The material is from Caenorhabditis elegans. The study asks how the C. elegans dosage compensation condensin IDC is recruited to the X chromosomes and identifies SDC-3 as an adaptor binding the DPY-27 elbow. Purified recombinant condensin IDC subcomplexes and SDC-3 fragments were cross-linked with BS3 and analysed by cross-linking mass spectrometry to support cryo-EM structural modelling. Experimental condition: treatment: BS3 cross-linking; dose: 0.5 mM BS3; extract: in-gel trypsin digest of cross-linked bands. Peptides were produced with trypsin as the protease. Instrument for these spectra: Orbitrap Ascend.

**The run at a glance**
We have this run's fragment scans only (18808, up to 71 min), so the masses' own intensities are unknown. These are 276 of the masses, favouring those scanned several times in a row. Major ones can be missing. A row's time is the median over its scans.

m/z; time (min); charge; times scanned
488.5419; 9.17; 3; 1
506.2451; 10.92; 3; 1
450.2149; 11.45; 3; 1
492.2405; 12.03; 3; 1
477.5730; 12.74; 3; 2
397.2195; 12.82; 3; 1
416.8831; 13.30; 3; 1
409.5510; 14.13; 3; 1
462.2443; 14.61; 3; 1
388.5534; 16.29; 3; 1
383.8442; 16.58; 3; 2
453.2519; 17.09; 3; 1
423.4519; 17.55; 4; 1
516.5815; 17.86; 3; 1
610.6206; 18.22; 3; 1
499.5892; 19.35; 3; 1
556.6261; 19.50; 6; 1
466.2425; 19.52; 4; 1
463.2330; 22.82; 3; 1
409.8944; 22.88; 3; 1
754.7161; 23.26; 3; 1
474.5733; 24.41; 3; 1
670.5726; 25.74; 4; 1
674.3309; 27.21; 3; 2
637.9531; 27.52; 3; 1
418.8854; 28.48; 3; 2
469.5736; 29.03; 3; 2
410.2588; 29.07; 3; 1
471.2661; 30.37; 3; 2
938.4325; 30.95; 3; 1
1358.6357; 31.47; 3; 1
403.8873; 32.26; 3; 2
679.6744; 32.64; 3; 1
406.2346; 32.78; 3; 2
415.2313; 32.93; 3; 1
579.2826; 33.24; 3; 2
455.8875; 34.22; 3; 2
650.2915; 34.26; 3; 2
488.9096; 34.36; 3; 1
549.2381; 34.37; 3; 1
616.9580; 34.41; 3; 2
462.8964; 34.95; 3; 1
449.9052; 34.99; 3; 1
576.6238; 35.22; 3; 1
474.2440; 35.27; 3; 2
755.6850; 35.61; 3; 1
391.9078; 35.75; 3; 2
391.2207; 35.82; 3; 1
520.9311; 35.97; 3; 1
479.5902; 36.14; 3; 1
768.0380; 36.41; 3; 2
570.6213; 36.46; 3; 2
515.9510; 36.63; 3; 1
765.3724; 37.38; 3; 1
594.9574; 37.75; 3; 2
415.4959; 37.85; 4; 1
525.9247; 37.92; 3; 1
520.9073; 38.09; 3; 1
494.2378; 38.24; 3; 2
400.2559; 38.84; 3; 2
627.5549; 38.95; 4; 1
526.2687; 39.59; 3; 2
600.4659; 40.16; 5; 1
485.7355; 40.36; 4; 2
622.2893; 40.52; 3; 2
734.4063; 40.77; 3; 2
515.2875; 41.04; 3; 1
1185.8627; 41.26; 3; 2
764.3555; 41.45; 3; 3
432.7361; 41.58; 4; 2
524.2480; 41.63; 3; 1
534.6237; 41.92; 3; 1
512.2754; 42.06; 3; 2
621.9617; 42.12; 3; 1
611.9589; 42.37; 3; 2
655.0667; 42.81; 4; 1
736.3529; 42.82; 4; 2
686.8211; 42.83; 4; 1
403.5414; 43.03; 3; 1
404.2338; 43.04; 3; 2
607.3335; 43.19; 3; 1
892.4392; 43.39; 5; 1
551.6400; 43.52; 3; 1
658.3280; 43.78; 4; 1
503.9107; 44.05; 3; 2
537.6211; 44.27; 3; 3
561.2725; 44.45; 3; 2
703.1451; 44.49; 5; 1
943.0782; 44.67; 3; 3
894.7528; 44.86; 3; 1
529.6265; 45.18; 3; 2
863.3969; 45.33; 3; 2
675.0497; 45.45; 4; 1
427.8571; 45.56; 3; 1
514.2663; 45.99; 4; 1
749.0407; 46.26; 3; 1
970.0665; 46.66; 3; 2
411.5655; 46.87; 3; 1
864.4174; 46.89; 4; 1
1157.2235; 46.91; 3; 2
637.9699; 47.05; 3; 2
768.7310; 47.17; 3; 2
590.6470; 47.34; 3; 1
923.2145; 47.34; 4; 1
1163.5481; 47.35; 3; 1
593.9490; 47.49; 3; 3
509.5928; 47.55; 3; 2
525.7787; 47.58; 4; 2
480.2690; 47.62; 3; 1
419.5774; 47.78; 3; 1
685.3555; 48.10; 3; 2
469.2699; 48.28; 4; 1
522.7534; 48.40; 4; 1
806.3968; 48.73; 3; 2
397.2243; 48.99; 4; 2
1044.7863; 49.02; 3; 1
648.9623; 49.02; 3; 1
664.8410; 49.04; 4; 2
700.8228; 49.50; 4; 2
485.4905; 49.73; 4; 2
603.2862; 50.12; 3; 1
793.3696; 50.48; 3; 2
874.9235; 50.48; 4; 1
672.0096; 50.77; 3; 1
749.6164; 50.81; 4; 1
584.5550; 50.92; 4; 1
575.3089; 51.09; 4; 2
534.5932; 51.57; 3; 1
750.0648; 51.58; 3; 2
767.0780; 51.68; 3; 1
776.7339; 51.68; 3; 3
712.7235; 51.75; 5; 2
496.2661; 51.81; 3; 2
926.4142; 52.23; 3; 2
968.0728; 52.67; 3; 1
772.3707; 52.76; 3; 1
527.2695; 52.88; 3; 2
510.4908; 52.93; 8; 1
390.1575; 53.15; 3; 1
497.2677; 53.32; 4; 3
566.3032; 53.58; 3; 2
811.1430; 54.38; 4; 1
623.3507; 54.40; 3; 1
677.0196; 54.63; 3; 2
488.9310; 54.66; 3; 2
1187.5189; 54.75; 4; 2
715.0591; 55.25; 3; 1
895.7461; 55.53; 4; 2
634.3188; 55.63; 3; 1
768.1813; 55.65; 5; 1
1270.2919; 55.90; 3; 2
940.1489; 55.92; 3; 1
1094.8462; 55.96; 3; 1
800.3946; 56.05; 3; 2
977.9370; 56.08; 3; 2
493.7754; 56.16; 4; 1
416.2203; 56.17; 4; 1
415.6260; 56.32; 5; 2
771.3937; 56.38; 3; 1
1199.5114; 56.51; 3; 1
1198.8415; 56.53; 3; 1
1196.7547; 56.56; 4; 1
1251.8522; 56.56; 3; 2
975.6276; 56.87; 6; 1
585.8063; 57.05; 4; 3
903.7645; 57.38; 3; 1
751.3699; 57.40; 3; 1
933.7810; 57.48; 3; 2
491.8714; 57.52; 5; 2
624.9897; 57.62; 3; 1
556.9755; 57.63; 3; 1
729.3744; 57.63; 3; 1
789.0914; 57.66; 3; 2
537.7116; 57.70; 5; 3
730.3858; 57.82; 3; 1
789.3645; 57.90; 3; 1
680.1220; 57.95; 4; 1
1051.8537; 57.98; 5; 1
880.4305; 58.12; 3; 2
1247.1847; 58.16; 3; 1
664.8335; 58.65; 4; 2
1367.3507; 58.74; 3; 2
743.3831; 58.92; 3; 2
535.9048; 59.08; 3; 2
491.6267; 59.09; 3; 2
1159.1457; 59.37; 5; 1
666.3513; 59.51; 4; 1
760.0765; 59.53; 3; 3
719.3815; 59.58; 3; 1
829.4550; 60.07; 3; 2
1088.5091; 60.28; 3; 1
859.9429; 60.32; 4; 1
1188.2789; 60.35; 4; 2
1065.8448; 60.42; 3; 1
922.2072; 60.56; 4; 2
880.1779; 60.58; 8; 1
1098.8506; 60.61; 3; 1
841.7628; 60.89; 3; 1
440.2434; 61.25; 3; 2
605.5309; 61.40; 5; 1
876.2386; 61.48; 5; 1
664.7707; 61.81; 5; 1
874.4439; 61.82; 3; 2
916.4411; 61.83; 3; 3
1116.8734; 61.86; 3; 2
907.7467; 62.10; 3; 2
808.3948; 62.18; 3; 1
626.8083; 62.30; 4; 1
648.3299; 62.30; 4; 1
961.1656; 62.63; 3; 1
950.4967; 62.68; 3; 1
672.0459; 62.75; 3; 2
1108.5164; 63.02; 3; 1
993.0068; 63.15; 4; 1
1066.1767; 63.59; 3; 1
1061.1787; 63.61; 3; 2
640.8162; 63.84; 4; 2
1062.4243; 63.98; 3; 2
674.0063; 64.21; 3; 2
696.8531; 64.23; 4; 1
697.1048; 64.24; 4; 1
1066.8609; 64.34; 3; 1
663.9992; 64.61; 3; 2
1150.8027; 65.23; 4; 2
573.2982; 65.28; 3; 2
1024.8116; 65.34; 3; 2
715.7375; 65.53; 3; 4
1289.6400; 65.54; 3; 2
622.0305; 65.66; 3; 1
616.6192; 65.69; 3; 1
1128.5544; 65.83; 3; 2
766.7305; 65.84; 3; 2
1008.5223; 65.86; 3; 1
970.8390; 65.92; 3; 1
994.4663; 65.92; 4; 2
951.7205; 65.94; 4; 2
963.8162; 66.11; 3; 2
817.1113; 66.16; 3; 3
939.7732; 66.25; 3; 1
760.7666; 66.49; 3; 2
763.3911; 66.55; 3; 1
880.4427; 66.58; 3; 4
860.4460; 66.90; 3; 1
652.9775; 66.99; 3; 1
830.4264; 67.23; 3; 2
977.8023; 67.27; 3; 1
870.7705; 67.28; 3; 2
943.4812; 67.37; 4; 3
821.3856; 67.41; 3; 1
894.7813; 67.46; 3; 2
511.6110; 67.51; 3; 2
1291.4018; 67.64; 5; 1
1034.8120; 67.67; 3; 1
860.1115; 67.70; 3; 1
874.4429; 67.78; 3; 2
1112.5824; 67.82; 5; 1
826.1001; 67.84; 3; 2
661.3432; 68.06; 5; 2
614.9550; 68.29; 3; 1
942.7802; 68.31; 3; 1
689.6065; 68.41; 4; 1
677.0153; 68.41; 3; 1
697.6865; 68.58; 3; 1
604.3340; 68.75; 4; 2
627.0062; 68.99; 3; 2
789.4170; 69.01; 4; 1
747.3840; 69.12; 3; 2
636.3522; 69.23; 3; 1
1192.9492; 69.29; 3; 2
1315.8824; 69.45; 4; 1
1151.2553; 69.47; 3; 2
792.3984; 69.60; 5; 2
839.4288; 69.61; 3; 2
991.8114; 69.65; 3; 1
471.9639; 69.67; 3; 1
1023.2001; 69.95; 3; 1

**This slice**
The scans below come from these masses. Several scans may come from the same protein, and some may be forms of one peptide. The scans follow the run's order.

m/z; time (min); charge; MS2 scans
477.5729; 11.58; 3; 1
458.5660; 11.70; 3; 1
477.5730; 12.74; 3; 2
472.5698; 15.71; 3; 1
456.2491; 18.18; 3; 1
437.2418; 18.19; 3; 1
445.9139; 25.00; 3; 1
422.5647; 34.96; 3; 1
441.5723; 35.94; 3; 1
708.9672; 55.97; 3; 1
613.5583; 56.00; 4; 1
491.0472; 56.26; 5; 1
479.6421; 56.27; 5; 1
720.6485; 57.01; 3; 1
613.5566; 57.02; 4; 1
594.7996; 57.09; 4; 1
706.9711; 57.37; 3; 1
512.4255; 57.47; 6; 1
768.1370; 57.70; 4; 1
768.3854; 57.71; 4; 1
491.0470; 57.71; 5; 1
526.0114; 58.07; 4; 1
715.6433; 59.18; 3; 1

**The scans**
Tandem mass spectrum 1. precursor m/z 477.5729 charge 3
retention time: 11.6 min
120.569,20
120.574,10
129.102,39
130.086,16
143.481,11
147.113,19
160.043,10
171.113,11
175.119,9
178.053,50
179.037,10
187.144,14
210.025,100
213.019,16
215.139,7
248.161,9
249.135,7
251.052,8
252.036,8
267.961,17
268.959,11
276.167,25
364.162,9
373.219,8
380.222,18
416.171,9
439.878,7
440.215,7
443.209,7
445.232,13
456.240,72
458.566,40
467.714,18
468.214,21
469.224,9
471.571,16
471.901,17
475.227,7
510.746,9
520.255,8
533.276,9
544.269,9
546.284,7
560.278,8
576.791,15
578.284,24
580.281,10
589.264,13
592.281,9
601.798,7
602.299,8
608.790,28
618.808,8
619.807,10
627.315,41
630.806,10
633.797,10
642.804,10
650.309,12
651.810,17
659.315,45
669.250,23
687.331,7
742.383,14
Ion assignments:
y1	147.113
y2	248.161
y8^2+	544.269
y9^2+	608.790
y10^2+	659.315
y10^3+	439.878
b2	215.139
b7^2+	469.224
b9^2+	592.281
b10^2+	642.804
y1-18	129.102
y1-17	130.086
y9-64^2+	576.791
y10-64^2+	627.315
y10-18^2+	650.309
b4-18	440.215
b10-18^2+	633.797
a2	187.144
precursor-64^3+	456.240
precursor-18^3+	471.571
precursor-17^3+	471.901
Putative peptide: LTENRH(+57.02)EM(+15.99)VTK 0.50; or LTENRHE(+57.02)M(+15.99)VTK 0.20
The peaks do not settle the modification site.
From: Condensin complex subunit capg-1 (capg-1, G5EFJ4), if the peptide is right

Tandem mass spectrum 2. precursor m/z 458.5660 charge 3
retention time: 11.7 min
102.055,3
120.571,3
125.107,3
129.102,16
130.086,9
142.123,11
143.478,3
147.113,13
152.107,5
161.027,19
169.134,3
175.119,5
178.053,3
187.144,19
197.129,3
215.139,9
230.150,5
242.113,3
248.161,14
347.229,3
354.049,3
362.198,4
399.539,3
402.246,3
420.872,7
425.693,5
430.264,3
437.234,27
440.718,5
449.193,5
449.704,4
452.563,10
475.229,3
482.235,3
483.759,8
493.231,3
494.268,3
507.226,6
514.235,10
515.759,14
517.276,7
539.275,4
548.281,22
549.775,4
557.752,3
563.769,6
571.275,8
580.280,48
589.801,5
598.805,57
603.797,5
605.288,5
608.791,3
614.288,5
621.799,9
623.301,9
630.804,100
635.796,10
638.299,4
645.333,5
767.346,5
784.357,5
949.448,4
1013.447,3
Ion assignments:
y1	147.113
y2	248.161
y3	347.229
y4	494.268
y5	623.301
y8^2+	515.759
y9^2+	580.280
y10^2+	630.804
y10^3+	420.872
b2	215.139
b7^2+	440.718
b8^2+	514.235
b9^2+	563.769
b10^2+	614.288
y1-18	129.102
y1-17	130.086
y2-18	230.150
y4-64	430.264
y8-64^2+	483.759
y9-64^2+	548.281
y9-18^2+	571.275
y10-64^2+	598.805
y10-18^2+	621.799
b2-18	197.129
a2	187.144
precursor-64^3+	437.234
precursor-18^3+	452.563
immonium E	102.055
Putative peptide: LTENRHEM(+15.99)VTK 0.99
From: Condensin complex subunit capg-1 (capg-1, G5EFJ4)

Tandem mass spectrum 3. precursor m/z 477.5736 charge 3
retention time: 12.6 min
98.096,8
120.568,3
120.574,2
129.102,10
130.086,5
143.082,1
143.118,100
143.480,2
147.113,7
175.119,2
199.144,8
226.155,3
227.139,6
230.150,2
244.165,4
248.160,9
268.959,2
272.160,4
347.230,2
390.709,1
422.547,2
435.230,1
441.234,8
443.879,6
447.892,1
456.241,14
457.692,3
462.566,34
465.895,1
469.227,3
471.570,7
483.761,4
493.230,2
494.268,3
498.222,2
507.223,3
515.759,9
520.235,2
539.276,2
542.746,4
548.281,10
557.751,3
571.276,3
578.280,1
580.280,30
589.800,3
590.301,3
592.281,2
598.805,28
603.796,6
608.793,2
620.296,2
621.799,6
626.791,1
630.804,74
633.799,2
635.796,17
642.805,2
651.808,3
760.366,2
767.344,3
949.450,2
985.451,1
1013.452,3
Compared with scan 2, this peptide measures about 57.02 Da heavier. The peaks in common include scan 2's y1, y2, y3, y4, y8^2+, y9^2+ and y10^2+. Moved by the same mass, divided by the ion's charge: scan 2's b2 to 272.160, b7^2+ to 469.227, b8^2+ to 542.746, b9^2+ to 592.281, b10^2+ to 642.805.
Ion assignments:
y1	147.113
y2	248.160
y3	347.230
y4	494.268
y6	760.366
y8^2+	515.759
y9^2+	580.280
y10^2+	630.804
b2	272.160
b7^2+	469.227
b8^2+	542.746
b9^2+	592.281
b10^2+	642.805
y1-18	129.102
y1-17	130.086
y2-18	230.150
y8-64^2+	483.761
y9-64^2+	548.281
y9-18^2+	571.276
y10-64^2+	598.805
y10-18^2+	621.799
b4-17	498.222
b10-18^2+	633.799
a1	143.118
a2	244.165
precursor-64^3+	456.241
precursor-18^3+	471.570
Putative peptide: (+57.02)-LTENRHEM(+15.99)VTK 0.85
From: Condensin complex subunit capg-1 (capg-1, G5EFJ4)

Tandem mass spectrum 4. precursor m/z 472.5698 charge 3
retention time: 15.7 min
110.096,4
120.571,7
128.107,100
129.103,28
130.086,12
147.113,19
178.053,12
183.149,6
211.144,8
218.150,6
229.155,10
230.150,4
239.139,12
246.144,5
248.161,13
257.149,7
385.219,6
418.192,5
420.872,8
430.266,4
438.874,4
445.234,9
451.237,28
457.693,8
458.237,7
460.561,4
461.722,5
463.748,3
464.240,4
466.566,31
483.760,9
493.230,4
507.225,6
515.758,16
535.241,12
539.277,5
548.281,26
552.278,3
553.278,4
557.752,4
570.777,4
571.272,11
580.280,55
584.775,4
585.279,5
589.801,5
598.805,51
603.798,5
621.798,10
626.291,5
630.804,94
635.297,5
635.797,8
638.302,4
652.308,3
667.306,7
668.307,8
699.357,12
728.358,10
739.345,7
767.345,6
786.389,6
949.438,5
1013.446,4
Against scan 3, this peptide measures about 15.01 Da lighter. Recurring here: scan 3's y1, y2, y8^2+, y9^2+ and y10^2+. Moved by the same mass, divided by the ion's charge: scan 3's b2 to 257.149, b7^2+ to 461.722, b8^2+ to 535.241, b9^2+ to 584.775, b10^2+ to 635.297.
Ion assignments:
y1	147.113
y2	248.161
y8^2+	515.758
y9^2+	580.280
y10^2+	630.804
y10^3+	420.872
b2	257.149
b7^2+	461.722
b8^2+	535.241
b9^2+	584.775
b10^2+	635.297
y1-18	129.103
y1-17	130.086
y2-18	230.150
y4-64	430.266
y8-64^2+	483.760
y9-64^2+	548.281
y9-18^2+	571.272
y10-64^2+	598.805
y10-18^2+	621.798
b2-18	239.139
b10-18^2+	626.291
a1	128.107
a2	229.155
precursor-64^3+	451.237
precursor-18^3+	466.566
b9^2+ isotope	585.279
Putative peptide: (+42.01)-LTENRHEM(+15.99)VTK 0.85
From: Condensin complex subunit capg-1 (capg-1, G5EFJ4)

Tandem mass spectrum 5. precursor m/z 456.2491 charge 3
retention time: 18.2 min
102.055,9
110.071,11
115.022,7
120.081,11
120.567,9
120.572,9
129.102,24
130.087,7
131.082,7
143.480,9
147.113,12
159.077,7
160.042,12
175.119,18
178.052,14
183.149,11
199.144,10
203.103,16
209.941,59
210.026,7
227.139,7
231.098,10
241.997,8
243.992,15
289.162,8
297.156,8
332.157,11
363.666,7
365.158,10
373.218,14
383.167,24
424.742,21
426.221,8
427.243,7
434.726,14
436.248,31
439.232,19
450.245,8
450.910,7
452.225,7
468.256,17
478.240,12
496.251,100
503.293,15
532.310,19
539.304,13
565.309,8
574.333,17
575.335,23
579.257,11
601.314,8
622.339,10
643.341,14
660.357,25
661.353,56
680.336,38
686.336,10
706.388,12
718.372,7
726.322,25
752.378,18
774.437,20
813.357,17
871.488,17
Ion assignments:
y1	147.113
y4	532.310
y5	661.353
y6	774.437
y7	871.488
y7^2+	436.248
b3	383.167
b4	496.251
b5^2+	297.156
b6	706.388
y1-18	129.102
y1-17	130.087
y5-18	643.341
y7-18^2+	427.243
b3-18	365.158
b4-18	478.240
a4	468.256
precursor-18^3+	450.245
immonium E	102.055
immonium H	110.071
Putative peptide: (+57.02)-HSTLPLEEQKK 0.55; or H(+57.02)STLPLEEQKK 0.20
The peaks do not settle the modification site.
From: Condensin complex subunit capg-1 (capg-1, G5EFJ4), if the peptide is right

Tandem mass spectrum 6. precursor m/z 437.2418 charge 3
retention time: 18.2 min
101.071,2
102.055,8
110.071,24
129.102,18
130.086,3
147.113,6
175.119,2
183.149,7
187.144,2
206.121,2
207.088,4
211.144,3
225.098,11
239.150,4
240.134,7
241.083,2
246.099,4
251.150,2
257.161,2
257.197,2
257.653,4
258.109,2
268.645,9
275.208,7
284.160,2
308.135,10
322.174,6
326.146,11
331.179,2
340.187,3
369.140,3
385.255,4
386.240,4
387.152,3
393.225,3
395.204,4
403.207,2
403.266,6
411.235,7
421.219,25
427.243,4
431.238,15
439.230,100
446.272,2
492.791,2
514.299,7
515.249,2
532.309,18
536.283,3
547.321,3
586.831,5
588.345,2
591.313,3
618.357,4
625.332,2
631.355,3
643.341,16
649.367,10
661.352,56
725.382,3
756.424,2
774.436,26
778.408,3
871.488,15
Ion assignments:
y1	147.113
y2	275.208
y3	403.266
y4	532.309
y5	661.352
y5^2+	331.179
y6	774.436
y7	871.488
y8^2+	492.791
y10^2+	586.831
b2	225.098
b3	326.146
b4	439.230
b5	536.283
b5^2+	268.645
b6	649.367
b7	778.408
y1-18	129.102
y1-17	130.086
y2-18	257.197
y3-18	385.255
y3-17	386.240
y4-18	514.299
y4-18^2+	257.653
y5-18	643.341
y5-18^2+	322.174
y6-18	756.424
y7-18^2+	427.243
b2-18	207.088
b3-18	308.135
b4-18	421.219
b6-18	631.355
a4	411.235
precursor-18^3+	431.238
internal LP-28	183.149
internal LP	211.144
internal QK	257.161
internal EQ	258.109
internal PLE	340.187
internal EEQ-18	369.140
internal EEQ	387.152
internal EEQK	515.249
internal PLEEQK	725.382
immonium Q	101.071
immonium E	102.055
immonium H	110.071
Putative peptide: HSTLPLEEQKK 0.99
From: Condensin complex subunit capg-1 (capg-1, G5EFJ4)

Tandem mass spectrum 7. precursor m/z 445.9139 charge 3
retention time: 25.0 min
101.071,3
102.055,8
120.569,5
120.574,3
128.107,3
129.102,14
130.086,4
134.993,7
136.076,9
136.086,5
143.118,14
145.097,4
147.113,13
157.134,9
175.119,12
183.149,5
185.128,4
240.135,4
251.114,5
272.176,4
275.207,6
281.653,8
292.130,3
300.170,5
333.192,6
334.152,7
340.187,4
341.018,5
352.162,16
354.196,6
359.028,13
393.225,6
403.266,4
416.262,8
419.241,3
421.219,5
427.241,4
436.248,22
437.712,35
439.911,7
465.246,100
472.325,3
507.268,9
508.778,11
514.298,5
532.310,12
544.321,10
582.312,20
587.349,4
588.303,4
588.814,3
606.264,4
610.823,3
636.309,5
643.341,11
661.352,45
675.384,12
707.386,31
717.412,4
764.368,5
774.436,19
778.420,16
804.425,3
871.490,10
Compared with scan 6, this peptide measures about 26.02 Da heavier. Shared peaks include scan 6's y1, y2, y3, y4, y5, y6 and y7. Moved by the same mass, divided by the ion's charge: that scan's b2 to 251.114, b3 to 352.162, b4 to 465.246, b5^2+ to 281.653, b6 to 675.384.
Ion assignments:
y1	147.113
y2	275.207
y3	403.266
y4	532.310
y5	661.352
y6	774.436
y7	871.490
y7^2+	436.248
b2	251.114
b3	352.162
b4	465.246
b5^2+	281.653
b6	675.384
b7	804.425
y1-18	129.102
y1-17	130.086
y4-18	514.298
y5-18	643.341
y7-18^2+	427.241
b3-18	334.152
a1	136.086
precursor-18^3+	439.911
internal PLE	340.187
immonium Q	101.071
immonium E	102.055
Putative peptide: (+26.02)-HSTLPLEEQKK 0.85
From: Condensin complex subunit capg-1 (capg-1, G5EFJ4)

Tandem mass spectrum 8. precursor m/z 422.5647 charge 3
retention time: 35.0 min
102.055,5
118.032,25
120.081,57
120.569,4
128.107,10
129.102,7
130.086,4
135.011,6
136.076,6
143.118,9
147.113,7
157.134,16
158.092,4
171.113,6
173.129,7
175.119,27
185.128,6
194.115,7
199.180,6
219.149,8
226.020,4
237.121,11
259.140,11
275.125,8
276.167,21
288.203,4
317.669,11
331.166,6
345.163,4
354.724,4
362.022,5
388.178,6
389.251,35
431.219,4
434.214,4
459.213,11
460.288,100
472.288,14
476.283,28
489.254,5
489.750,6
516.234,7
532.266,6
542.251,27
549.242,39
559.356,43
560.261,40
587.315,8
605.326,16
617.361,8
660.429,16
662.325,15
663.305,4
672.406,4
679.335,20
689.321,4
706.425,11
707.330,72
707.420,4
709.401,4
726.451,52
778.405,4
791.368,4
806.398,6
Ion assignments:
y1	175.119
y2	276.167
y3	389.251
y4	460.288
y5	559.356
y6	706.425
b3	388.178
b4	459.213
b5	560.261
b6	707.330
b7	806.398
y1-17	158.092
y2-17	259.140
b5-18	542.251
b6-18	689.321
b6-18^2+	345.163
a4	431.219
a5	532.266
a6	679.335
a7	778.405
internal VA-28	143.118
internal AL-28	157.134
internal VA	171.113
internal AL	185.128
immonium F	120.081
Putative peptide: RC(+57.02)AATFVALTR 0.99
From: Condensin complex subunit capg-1 (capg-1, G5EFJ4)
Further peaks fit a co-eluting peptide: YRNDLESLTR/3 at m/z 422.89, with b3 434.214, y4 476.283, b4 549.242, y5 605.326, b5 662.325, b6 791.368

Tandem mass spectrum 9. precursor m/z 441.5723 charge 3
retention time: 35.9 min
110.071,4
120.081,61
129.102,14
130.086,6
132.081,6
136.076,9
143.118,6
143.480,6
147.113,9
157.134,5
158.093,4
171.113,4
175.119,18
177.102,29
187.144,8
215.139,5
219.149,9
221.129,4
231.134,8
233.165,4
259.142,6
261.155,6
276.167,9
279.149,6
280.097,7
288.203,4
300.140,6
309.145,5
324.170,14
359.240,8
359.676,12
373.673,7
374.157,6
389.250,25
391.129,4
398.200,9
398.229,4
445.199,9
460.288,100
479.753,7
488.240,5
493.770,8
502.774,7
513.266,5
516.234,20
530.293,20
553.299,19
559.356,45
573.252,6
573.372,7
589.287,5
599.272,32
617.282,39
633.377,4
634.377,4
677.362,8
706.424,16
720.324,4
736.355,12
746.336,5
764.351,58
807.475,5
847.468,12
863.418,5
Relative to scan 8, the neutral mass is about 57.02 Da heavier. Recurring here: scan 8's y1, y2, y3, y4, y5 and y6. Moved by the same mass: that scan's b3 to 445.199, b4 to 516.234, b5 to 617.282, b6 to 764.351, b7 to 863.418.
Ion assignments:
y1	175.119
y2	276.167
y3	389.250
y4	460.288
y5	559.356
y6	706.424
y7	807.475
b2	374.157
b3	445.199
b4	516.234
b5	617.282
b5^2+	309.145
b6	764.351
b7	863.418
y1-17	158.093
y2-17	259.142
b5-18	599.272
b5-18^2+	300.140
b6-18	746.336
b6-18^2+	373.673
a4	488.240
a5	589.287
a6	736.355
internal VA-28	143.118
internal VA	171.113
internal LT-28	187.144
internal LT	215.139
immonium F	120.081
Putative peptide: (+57.02)-RC(+57.02)AATFVALTR 0.85
From: Condensin complex subunit capg-1 (capg-1, G5EFJ4)

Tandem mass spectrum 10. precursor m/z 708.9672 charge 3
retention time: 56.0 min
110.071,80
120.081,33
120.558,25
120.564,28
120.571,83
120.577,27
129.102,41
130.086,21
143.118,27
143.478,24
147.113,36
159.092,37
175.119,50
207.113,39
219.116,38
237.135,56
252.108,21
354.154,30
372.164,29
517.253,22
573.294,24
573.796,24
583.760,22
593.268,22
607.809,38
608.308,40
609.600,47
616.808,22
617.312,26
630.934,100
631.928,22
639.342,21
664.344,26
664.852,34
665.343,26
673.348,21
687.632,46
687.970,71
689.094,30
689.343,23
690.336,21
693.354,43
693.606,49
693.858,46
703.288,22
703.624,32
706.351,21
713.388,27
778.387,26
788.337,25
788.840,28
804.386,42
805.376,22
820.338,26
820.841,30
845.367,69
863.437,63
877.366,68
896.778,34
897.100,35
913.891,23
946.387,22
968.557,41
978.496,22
Ion assignments:
y1	175.119
y6	690.336
y7	804.386
y13^2+	820.338
y14^2+	877.366
y15^3+	630.934
b3	372.164
y14-64^2+	845.367
b3-18	354.154
a2	207.113
precursor-64^3+	687.632
precursor-17^3+	703.288
immonium H	110.071
immonium F	120.081
immonium W	159.092
precursor-64^3+ isotope	687.970
precursor-17^3+ isotope	703.624
y13^2+ isotope	820.841
Putative peptide: SFHNFFDM(+15.99)WANSTTPER and a sodium ion in place of a proton (+21.982 Da), position not fixed by the fragments 0.30
From: Condensin complex subunit capg-1 (capg-1, G5EFJ4), if the peptide is right

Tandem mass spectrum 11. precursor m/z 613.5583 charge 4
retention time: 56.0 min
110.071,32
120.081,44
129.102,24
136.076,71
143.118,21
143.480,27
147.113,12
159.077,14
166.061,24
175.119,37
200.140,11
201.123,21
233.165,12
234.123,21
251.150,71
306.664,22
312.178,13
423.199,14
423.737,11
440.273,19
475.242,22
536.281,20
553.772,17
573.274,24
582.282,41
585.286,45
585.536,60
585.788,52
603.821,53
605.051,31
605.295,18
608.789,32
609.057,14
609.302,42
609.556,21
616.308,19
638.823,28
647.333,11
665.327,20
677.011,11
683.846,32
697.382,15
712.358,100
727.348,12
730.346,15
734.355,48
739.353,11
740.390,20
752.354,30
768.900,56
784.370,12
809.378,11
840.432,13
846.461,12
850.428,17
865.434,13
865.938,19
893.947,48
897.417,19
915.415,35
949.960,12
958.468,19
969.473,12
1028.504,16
Ion assignments: no ion series assigned
Putative peptide: no peptide assigned

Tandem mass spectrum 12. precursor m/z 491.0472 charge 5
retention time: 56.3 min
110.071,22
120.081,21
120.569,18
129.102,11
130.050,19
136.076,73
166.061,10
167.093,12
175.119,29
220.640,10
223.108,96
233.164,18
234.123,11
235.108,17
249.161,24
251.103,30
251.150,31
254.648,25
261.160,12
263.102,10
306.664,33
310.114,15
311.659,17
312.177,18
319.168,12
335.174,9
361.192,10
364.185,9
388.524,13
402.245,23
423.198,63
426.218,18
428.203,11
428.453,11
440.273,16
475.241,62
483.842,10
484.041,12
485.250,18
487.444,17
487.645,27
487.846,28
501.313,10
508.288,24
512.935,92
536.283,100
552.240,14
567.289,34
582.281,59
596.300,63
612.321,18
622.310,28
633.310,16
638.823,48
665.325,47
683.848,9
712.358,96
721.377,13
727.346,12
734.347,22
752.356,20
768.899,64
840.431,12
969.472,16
Ion assignments:
y1	175.119
y2	312.177
y3	440.273
y3^2+	220.640
y5	612.321
y5^2+	306.664
y6	727.346
y7	840.431
y8	969.472
y9^2+	582.281
y9^3+	388.524
y10^2+	638.823
y10^3+	426.218
y11^2+	712.358
y11^3+	475.241
y12^2+	768.899
y12^3+	512.935
y13^3+	567.289
y14^3+	596.300
b2	251.150
b4	423.198
b5	536.283
b6	665.325
b7	752.356
a5	508.288
precursor-18^5+	487.444
precursor-17^5+	487.645
internal SY-28	223.108
internal IF-28	233.164
internal SY	251.103
internal IF	261.160
internal HGD	310.114
internal SYI	364.185
internal H(+57.02)ELD	552.240
immonium H	110.071
immonium F	120.081
immonium Y	136.076
precursor-17^5+ isotope	487.846
Putative peptide: IHGDLESYIFLH(+57.02)ELDGDKHR 0.90
From: Condensin complex subunit capg-1 (capg-1, G5EFJ4)

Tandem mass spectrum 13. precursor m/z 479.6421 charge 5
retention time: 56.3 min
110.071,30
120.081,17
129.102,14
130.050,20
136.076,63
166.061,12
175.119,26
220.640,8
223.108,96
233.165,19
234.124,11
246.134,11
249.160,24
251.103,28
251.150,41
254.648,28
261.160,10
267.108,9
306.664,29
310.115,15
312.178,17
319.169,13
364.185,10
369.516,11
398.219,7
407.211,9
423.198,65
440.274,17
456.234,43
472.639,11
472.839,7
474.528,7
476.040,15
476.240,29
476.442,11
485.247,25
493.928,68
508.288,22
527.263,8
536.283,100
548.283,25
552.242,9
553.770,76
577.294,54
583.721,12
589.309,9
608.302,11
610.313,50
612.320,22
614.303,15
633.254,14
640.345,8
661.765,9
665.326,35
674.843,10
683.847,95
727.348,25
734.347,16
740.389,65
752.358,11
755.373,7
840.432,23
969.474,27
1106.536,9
Compared with scan 12, this peptide measures about 57.03 Da lighter. Shared peaks include that scan's y2, y3, y3^2+, y5, y5^2+, y6, y7 and y8. Moved by the same mass, divided by the ion's charge: scan 12's y9^2+ to 553.770, y9^3+ to 369.516, y10^2+ to 610.313, y10^3+ to 407.211, y11^2+ to 683.847.
Ion assignments:
y1	175.119
y2	312.178
y3	440.274
y3^2+	220.640
y5	612.320
y5^2+	306.664
y6	727.348
y7	840.432
y8	969.474
y9	1106.536
y9^2+	553.770
y9^3+	369.516
y10^2+	610.313
y10^3+	407.211
y11^2+	683.847
y11^3+	456.234
y12^2+	740.389
y12^3+	493.928
y13^3+	548.283
y14^3+	577.294
b2	251.150
b4	423.198
b5	536.283
b6	665.326
b7	752.358
y11-18^2+	674.843
b7-18	734.347
a5	508.288
precursor-18^5+	476.040
precursor-17^5+	476.240
internal SY-28	223.108
internal IF-28	233.165
internal SY	251.103
internal IF	261.160
internal HE	267.108
internal HGD	310.115
internal SYI	364.185
internal FLH	398.219
internal FLHE	527.263
immonium H	110.071
immonium F	120.081
immonium Y	136.076
precursor-17^5+ isotope	476.442
Putative peptide: IHGDLESYIFLHELDGDKHR 0.99
From: Condensin complex subunit capg-1 (capg-1, G5EFJ4)

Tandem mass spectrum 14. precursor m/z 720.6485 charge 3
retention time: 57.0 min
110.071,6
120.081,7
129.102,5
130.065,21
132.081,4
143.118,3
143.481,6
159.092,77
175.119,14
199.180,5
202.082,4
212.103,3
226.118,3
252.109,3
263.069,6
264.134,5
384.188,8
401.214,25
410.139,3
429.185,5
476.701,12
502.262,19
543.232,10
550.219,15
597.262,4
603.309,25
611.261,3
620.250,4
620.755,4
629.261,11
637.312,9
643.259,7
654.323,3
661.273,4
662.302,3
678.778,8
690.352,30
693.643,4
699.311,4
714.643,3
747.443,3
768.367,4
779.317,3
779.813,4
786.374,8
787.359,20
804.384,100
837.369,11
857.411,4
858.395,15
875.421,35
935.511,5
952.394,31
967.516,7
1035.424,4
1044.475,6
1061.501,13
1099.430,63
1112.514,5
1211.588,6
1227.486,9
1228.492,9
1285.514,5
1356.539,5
Ion assignments:
y1	175.119
y3	401.214
y4	502.262
y5	603.309
y7	804.384
y8	875.421
y9	1061.501
b3	429.185
b4	543.232
b6	837.369
b7	952.394
b7^2+	476.701
b8	1099.430
b8^2+	550.219
b9	1285.514
b9^2+	643.259
b10	1356.539
b10^2+	678.778
b12^2+	779.317
y3-17	384.188
y7-18	786.374
y7-17	787.359
y8-18	857.411
y8-17	858.395
y9-17	1044.475
precursor-64^3+	699.311
precursor-18^3+	714.643
internal NS	202.082
internal DM(+15.99)	263.069
internal FDM(+15.99)	410.139
immonium H	110.071
immonium F	120.081
immonium W	159.092
b12^2+ isotope	779.813
Putative peptide: SFH(+57.02)NFFDM(+15.99)WANSTTPER 0.65
From: Condensin complex subunit capg-1 (capg-1, G5EFJ4), if the peptide is right

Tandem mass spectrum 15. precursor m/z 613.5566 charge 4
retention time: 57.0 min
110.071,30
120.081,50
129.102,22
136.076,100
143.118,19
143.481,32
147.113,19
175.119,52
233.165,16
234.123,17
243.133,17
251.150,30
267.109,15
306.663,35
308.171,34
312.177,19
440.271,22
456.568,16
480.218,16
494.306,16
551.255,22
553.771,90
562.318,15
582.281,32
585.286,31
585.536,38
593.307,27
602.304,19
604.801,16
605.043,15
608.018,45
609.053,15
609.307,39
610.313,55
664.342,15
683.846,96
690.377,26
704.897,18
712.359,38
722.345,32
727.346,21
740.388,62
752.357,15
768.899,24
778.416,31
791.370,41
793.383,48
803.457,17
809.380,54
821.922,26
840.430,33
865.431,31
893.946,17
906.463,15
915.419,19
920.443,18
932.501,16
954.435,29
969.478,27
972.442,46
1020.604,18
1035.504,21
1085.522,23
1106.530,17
The same neutral mass as scan 12, at another charge. A modification may sit on another residue here, which would move the fragments between the two sites. The peaks in common include scan 12's b2, y1, y2, y3, y5^2+, y6, y7 and y8.
Ion assignments:
y1	175.119
y2	312.177
y3	440.271
y5^2+	306.663
y6	727.346
y7	840.430
y8	969.478
y9	1106.530
y9^2+	553.771
y10^2+	610.313
y11^2+	683.846
y12^2+	740.388
y13^2+	821.922
y14^2+	865.431
y19^4+	585.286
b2	251.150
b3	308.171
b4	480.218
b5	593.307
b6	722.345
b7	809.380
b8	972.442
b9	1085.522
b15^2+	920.443
b7-18	791.370
b8-18	954.435
b11-18^2+	664.342
precursor-18^4+	609.053
internal LE	243.133
internal HE	267.109
immonium H	110.071
immonium F	120.081
immonium Y	136.076
y19^4+ isotope	585.536
precursor-18^4+ isotope	609.307
Putative peptide: IHGD(+57.02)LESYIFLHELDGDKHR 0.60; or IH(+57.02)GDLESYIFLHELDGDKHR 0.10
The peaks do not settle the modification site.
From: Condensin complex subunit capg-1 (capg-1, G5EFJ4), if the peptide is right

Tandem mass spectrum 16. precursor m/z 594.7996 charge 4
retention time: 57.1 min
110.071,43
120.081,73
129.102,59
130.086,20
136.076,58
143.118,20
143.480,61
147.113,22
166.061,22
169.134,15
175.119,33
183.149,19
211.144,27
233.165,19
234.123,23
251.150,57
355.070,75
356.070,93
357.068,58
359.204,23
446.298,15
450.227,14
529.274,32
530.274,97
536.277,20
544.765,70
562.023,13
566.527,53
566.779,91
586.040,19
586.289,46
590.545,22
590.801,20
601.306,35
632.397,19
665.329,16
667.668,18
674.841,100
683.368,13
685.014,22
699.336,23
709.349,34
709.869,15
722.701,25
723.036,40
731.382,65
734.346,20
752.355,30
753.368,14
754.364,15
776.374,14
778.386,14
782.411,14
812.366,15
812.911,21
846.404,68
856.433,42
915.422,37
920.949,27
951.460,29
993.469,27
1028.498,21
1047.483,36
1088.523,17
Ion assignments:
y1	175.119
y6	709.349
y8	951.460
y9	1088.523
y9^2+	544.765
y10^2+	601.306
y11^2+	674.841
y11^3+	450.227
y12^2+	731.382
y13^2+	812.911
y14^2+	856.433
y15^2+	920.949
y19^4+	566.527
b2	251.150
b5	536.277
b6	665.329
b7	752.355
b8	915.422
b9	1028.498
b7-18	734.346
precursor-17^4+	590.545
immonium H	110.071
immonium F	120.081
immonium Y	136.076
y19^4+ isotope	566.779
precursor-17^4+ isotope	590.801
Putative peptide: IHGDLESYIFLHELD(-18.01)GDKHR 0.40; or IHGDLESYIFLHELDGD(-18.01)KHR 0.40; or IHGDLESYIFLHE(-18.01)LDGDKHR 0.10
The peaks do not settle the modification site.
From: Condensin complex subunit capg-1 (capg-1, G5EFJ4)

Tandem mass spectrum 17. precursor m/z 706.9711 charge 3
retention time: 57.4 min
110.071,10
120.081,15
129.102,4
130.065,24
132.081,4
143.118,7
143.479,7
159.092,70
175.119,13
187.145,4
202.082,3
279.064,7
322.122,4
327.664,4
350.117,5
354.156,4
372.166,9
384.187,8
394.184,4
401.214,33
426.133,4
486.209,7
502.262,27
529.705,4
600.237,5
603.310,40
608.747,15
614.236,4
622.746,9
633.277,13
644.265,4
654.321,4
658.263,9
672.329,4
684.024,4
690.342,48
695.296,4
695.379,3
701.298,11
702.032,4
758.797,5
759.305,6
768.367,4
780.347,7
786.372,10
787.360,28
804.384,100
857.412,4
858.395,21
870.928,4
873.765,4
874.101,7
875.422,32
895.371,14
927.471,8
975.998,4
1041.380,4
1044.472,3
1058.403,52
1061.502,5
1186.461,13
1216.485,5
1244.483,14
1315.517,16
Ion assignments:
y1	175.119
y3	401.214
y4	502.262
y5	603.310
y6	690.342
y7	804.384
y8	875.422
y9	1061.502
b3	372.166
b4	486.209
b5	633.277
b6	780.347
b7	895.371
b8	1058.403
b8^2+	529.705
b9	1244.483
b9^2+	622.746
b10	1315.517
b10^2+	658.263
b12^2+	758.797
y3-17	384.187
y6-18	672.329
y7-18	786.372
y7-17	787.360
y7-17^2+	394.184
y8-18	857.412
y8-17	858.395
y9-17	1044.472
b3-18	354.156
b8-17	1041.380
b9-17^2+	614.236
a9	1216.485
precursor-17^3+	701.298
internal NS	202.082
internal DM(+31.99)	279.064
internal M(+31.99)W-28	322.122
internal M(+31.99)W	350.117
internal FDM(+31.99)	426.133
immonium H	110.071
immonium F	120.081
immonium W	159.092
b12^2+ isotope	759.305
Putative peptide: SFHNFFDM(+31.99)WANSTTPER 0.90
From: Condensin complex subunit capg-1 (capg-1, G5EFJ4)

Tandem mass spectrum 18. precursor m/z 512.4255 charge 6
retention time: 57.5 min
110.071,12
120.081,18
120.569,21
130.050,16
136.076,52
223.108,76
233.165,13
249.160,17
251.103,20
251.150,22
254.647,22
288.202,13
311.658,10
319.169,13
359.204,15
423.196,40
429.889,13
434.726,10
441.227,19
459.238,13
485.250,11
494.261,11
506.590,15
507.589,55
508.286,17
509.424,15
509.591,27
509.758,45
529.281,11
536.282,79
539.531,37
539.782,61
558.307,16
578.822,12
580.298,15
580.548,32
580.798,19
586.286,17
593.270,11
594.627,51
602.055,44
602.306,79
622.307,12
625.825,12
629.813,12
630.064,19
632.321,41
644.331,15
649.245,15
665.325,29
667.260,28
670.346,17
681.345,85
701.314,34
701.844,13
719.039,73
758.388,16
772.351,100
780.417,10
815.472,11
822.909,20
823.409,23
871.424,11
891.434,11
Relative to scan 12, the neutral mass is about 618.31 Da heavier. Shared peaks include scan 12's b2, b4, b5 and b6. Shifted by that mass, divided by the ion's charge: scan 12's y9^2+ to 891.434 (y14^2+ here), y9^3+ to 594.627 (y14^3+ here), y10^3+ to 632.321 (y15^3+ here), y11^3+ to 681.345 (y16^3+ here), y12^3+ to 719.039 (y17^3+ here).
Ion assignments:
y2	288.202
y7^2+	494.261
y8^2+	558.307
y10^2+	644.331
y10^3+	429.889
y11^2+	701.844
y12^2+	758.388
y13^2+	822.909
y14^2+	891.434
y14^3+	594.627
y15^3+	632.321
y16^3+	681.345
y17^3+	719.039
b2	251.150
b4	423.196
b5	536.282
b6	665.325
y7-18^2+	485.250
a5	508.286
precursor-18^6+	509.424
precursor-17^6+	509.591
immonium H	110.071
immonium F	120.081
immonium Y	136.076
precursor-17^6+ isotope	509.758
y13^2+ isotope	823.409
Putative peptide: IHGDLESYIFLHELDGDKHRYNELR 0.99
From: Condensin complex subunit capg-1 (capg-1, G5EFJ4)
Further peaks fit a co-eluting peptide: DSVSDYVADYFEK/3 at m/z 513.23, with y4 586.286, b6 667.260, y5 701.314, y6 772.351, y7 871.424

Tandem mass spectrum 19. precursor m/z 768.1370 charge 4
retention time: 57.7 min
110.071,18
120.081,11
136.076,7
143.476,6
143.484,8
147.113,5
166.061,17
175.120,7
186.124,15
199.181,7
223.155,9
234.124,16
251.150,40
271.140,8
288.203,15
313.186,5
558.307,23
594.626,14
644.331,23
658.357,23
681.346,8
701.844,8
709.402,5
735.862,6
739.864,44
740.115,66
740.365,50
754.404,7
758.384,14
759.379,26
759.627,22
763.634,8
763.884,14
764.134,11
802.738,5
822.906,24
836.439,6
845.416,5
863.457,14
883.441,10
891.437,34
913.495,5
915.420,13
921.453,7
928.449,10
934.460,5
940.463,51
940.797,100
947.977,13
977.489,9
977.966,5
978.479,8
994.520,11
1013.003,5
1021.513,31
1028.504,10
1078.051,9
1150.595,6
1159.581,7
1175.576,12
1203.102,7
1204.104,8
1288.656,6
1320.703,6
The same neutral mass as scan 18, in a different charge state and at about the same time. The peaks in common include scan 18's y8^2+, y10^2+, y11^2+, y12^2+, y13^2+, y14^2+, y14^3+ and y16^3+.
Ion assignments:
y1	175.120
y2	288.203
y8^2+	558.307
y10^2+	644.331
y11^2+	701.844
y12^2+	758.384
y13^2+	822.906
y14^2+	891.437
y14^3+	594.626
y15^2+	947.977
y16^2+	1021.513
y16^3+	681.346
y17^2+	1078.051
y18^2+	1159.581
y19^2+	1203.102
y20^3+	845.416
y22^3+	921.453
y23^3+	940.463
y24^4+	739.864
b2	251.150
b8	915.420
b9	1028.504
b10	1175.576
b11	1288.656
b17^2+	977.966
y16-17^2+	1013.003
a2	223.155
precursor-18^4+	763.634
precursor-17^4+	763.884
immonium H	110.071
immonium F	120.081
immonium Y	136.076
y24^4+ isotope	740.115
y24^4+ 2nd isotope	740.365
precursor-17^4+ isotope	764.134
y23^3+ isotope	940.797
Putative peptide: IHGDLESYIFLHELDGDKHRYNELR 0.99
From: Condensin complex subunit capg-1 (capg-1, G5EFJ4)

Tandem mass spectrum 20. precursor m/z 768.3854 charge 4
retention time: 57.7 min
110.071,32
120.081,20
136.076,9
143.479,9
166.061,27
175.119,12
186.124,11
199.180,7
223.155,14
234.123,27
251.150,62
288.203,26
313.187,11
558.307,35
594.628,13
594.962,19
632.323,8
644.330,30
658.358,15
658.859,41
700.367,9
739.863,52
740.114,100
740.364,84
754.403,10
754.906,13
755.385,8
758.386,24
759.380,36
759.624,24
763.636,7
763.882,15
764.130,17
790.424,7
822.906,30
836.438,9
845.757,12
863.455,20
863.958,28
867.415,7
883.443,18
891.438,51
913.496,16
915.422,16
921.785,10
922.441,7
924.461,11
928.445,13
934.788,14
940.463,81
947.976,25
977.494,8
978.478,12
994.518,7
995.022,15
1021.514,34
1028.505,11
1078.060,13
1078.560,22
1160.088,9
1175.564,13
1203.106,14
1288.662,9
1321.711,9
Ion assignments:
y1	175.119
y2	288.203
y8^2+	558.307
y10^2+	644.330
y12^2+	758.386
y13^2+	822.906
y14^2+	891.438
y14^3+	594.628
y15^2+	947.976
y15^3+	632.323
y16^2+	1021.514
y17^2+	1078.060
y19^2+	1203.106
y23^3+	940.463
y24^4+	739.863
b2	251.150
b8	915.422
b9	1028.505
b10	1175.564
b11	1288.662
b15^3+	594.962
a2	223.155
precursor-18^4+	763.636
precursor-17^4+	763.882
immonium H	110.071
immonium F	120.081
immonium Y	136.076
y24^4+ isotope	740.114
y24^4+ 2nd isotope	740.364
precursor-17^4+ isotope	764.130
y17^2+ isotope	1078.560
Putative peptide: IHGDLESYIFLHELDGDKHRYNELR as its M+1 isotope 0.99
From: Condensin complex subunit capg-1 (capg-1, G5EFJ4)

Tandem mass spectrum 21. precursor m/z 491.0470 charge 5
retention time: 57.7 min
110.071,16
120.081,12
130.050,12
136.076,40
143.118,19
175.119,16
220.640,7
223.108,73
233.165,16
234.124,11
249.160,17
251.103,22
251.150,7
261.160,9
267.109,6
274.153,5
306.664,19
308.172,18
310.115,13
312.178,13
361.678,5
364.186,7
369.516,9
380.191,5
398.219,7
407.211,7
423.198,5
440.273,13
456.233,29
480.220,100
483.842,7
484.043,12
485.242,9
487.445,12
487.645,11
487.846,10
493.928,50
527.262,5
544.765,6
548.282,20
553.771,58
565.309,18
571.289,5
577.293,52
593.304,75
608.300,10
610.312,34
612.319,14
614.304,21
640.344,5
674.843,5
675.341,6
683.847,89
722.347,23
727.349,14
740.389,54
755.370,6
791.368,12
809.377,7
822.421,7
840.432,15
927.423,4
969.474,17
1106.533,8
Ion assignments:
y1	175.119
y2	312.178
y3	440.273
y3^2+	220.640
y5	612.319
y5^2+	306.664
y6	727.349
y7	840.432
y8	969.474
y8^2+	485.242
y9	1106.533
y9^2+	553.771
y9^3+	369.516
y10^2+	610.312
y10^3+	407.211
y11^2+	683.847
y11^3+	456.233
y12^2+	740.389
y12^3+	493.928
y13^3+	548.282
y14^3+	577.293
b2	251.150
b3	308.172
b4	480.220
b5	593.304
b6	722.347
b6^2+	361.678
b7	809.377
y7-18	822.421
y9-18^2+	544.765
y11-18^2+	674.843
b7-18	791.368
a5	565.309
precursor-18^5+	487.445
precursor-17^5+	487.645
internal SY-28	223.108
internal IF-28	233.165
internal SY	251.103
internal IF	261.160
internal HE	267.109
internal SYI	364.186
internal LHE	380.191
internal FLH	398.219
internal FLHE	527.262
immonium H	110.071
immonium F	120.081
immonium Y	136.076
precursor-17^5+ isotope	487.846
y11-18^2+ isotope	675.341
Putative peptide: IHGD(+57.02)LESYIFLHELDGDKHR 0.45; or IH(+57.02)GDLESYIFLHELDGDKHR 0.15; or (+57.02)-IHGDLESYIFLHELDGDKHR 0.10
The peaks do not settle the modification site.
From: Condensin complex subunit capg-1 (capg-1, G5EFJ4), if the peptide is right

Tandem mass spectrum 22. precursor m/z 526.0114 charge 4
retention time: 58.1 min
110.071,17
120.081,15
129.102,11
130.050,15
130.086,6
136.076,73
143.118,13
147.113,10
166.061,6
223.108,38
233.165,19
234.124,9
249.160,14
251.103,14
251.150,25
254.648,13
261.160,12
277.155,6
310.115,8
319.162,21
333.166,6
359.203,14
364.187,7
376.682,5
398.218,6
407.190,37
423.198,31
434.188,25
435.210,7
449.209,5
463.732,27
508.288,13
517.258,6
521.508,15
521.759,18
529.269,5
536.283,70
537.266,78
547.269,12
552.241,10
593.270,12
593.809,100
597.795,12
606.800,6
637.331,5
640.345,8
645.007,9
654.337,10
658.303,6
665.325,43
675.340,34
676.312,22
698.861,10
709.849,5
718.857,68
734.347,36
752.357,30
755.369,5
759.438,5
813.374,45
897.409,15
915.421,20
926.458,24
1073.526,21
Relative to scan 13, this peptide measures about 293.16 Da lighter. Recurring here: that scan's b2, b4, b5, b6 and b7. Moved by the same mass: that scan's y3 to 147.113 (y1 here), y5 to 319.162 (y3 here), y6 to 434.188 (y4 here), y7 to 547.269 (y5 here), y8 to 676.312 (y6 here).
Ion assignments:
y1	147.113
y3	319.162
y4	434.188
y5	547.269
y6	676.312
y7	813.374
y7^2+	407.190
y8	926.458
y8^2+	463.732
y9	1073.526
y9^2+	537.266
y10^2+	593.809
y11^2+	675.340
y12^2+	718.857
b2	251.150
b4	423.198
b5	536.283
b6	665.325
b6^2+	333.166
b7	752.357
b7^2+	376.682
b8	915.421
y1-18	129.102
y1-17	130.086
y6-18	658.303
y12-18^2+	709.849
b7-18	734.347
b8-18	897.409
b8-18^2+	449.209
a5	508.288
a6	637.331
precursor-18^4+	521.508
precursor-17^4+	521.759
internal SY-28	223.108
internal IF-28	233.165
internal YI-28	249.160
internal SY	251.103
internal IF	261.160
internal YI	277.155
internal HGD	310.115
internal SYI	364.187
internal FLH	398.218
immonium H	110.071
immonium F	120.081
immonium Y	136.076
Putative peptide: IHGDLESYIFLHELDGDK 0.99
From: Condensin complex subunit capg-1 (capg-1, G5EFJ4)

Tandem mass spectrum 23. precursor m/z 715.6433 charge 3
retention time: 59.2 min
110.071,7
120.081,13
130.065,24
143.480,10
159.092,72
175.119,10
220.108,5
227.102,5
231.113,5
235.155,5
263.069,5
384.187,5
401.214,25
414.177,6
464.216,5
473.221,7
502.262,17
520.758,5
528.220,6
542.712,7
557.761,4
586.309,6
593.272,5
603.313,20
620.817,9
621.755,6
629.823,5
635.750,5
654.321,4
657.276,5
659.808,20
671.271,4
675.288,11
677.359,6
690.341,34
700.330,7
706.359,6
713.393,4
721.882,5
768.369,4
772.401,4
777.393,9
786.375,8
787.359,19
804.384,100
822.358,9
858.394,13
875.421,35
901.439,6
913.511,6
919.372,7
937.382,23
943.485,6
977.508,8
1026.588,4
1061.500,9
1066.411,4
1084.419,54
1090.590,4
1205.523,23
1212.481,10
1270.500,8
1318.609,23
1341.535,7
Compared with scan 17, the neutral mass is about 26.02 Da heavier. The peaks in common include scan 17's y1, y3, y4, y5, y6, y7, y8 and y9. Moved by the same mass, divided by the ion's charge: scan 17's b8 to 1084.419, b8^2+ to 542.712, b9 to 1270.500, b9^2+ to 635.750, b10 to 1341.535.
Ion assignments:
y1	175.119
y3	401.214
y4	502.262
y5	603.313
y6	690.341
y7	804.384
y8	875.421
y9	1061.500
b3	414.177
b4	528.220
b5	675.288
b6	822.358
b7	937.382
b8	1084.419
b8^2+	542.712
b9	1270.500
b9^2+	635.750
b10	1341.535
b10^2+	671.271
y3-17	384.187
y7-18	786.375
y7-17	787.359
y8-17	858.394
b5-18	657.276
b7-18	919.372
b8-18	1066.411
internal PE	227.102
internal DM(+15.99)	263.069
immonium H	110.071
immonium F	120.081
immonium W	159.092
Putative peptide: (+42.01)-SFHNFFDM(+15.99)WANSTTPER 0.55
From: Condensin complex subunit capg-1 (capg-1, G5EFJ4), if the peptide is right

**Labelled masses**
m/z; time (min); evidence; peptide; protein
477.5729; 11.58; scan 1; LTENRH(+57.02)EM(+15.99)VTK (uncertain); capg-1, if the peptide is right
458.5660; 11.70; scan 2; LTENRHEM(+15.99)VTK; capg-1
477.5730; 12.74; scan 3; (+57.02)-LTENRHEM(+15.99)VTK; capg-1
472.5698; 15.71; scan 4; (+42.01)-LTENRHEM(+15.99)VTK; capg-1
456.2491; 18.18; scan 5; (+57.02)-HSTLPLEEQKK (uncertain); capg-1, if the peptide is right
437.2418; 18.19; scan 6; HSTLPLEEQKK; capg-1
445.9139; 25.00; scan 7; (+26.02)-HSTLPLEEQKK; capg-1
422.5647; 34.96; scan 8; RC(+57.02)AATFVALTR; capg-1
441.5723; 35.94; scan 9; (+57.02)-RC(+57.02)AATFVALTR; capg-1
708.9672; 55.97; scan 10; SFHNFFDM(+15.99)WANSTTPER plus a sodium ion in place of a proton (+21.982 Da), site not determined (only a guess); capg-1, if the peptide is right
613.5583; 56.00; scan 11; not assigned; -
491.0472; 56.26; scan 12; IHGDLESYIFLH(+57.02)ELDGDKHR; capg-1
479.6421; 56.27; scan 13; IHGDLESYIFLHELDGDKHR; capg-1
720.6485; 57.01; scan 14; SFH(+57.02)NFFDM(+15.99)WANSTTPER (uncertain); capg-1, if the peptide is right
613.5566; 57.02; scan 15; IHGD(+57.02)LESYIFLHELDGDKHR (uncertain); capg-1, if the peptide is right
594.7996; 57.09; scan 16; IHGDLESYIFLHELD(-18.01)GDKHR (site uncertain); capg-1
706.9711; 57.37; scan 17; SFHNFFDM(+31.99)WANSTTPER; capg-1
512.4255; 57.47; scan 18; IHGDLESYIFLHELDGDKHRYNELR; capg-1
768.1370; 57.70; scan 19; IHGDLESYIFLHELDGDKHRYNELR; capg-1
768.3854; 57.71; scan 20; IHGDLESYIFLHELDGDKHRYNELR as its M+1 isotope; capg-1
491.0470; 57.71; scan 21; IHGD(+57.02)LESYIFLHELDGDKHR (only a guess); capg-1, if the peptide is right
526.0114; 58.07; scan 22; IHGDLESYIFLHELDGDK; capg-1
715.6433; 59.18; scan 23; (+42.01)-SFHNFFDM(+15.99)WANSTTPER (uncertain); capg-1, if the peptide is right

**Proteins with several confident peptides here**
- Scans 2, 3, 4, 6, 7, 8, 9, 12, 13, 16, 17, 18, 19, 20 and 22: 7 peptides of Condensin complex subunit capg-1 (capg-1, G5EFJ4). These scans cover residues 893-920, 923-944 and 992-1016 of its 1153 residues. Scans 1, 5, 10, 14, 15, 21 and 23 may belong here too.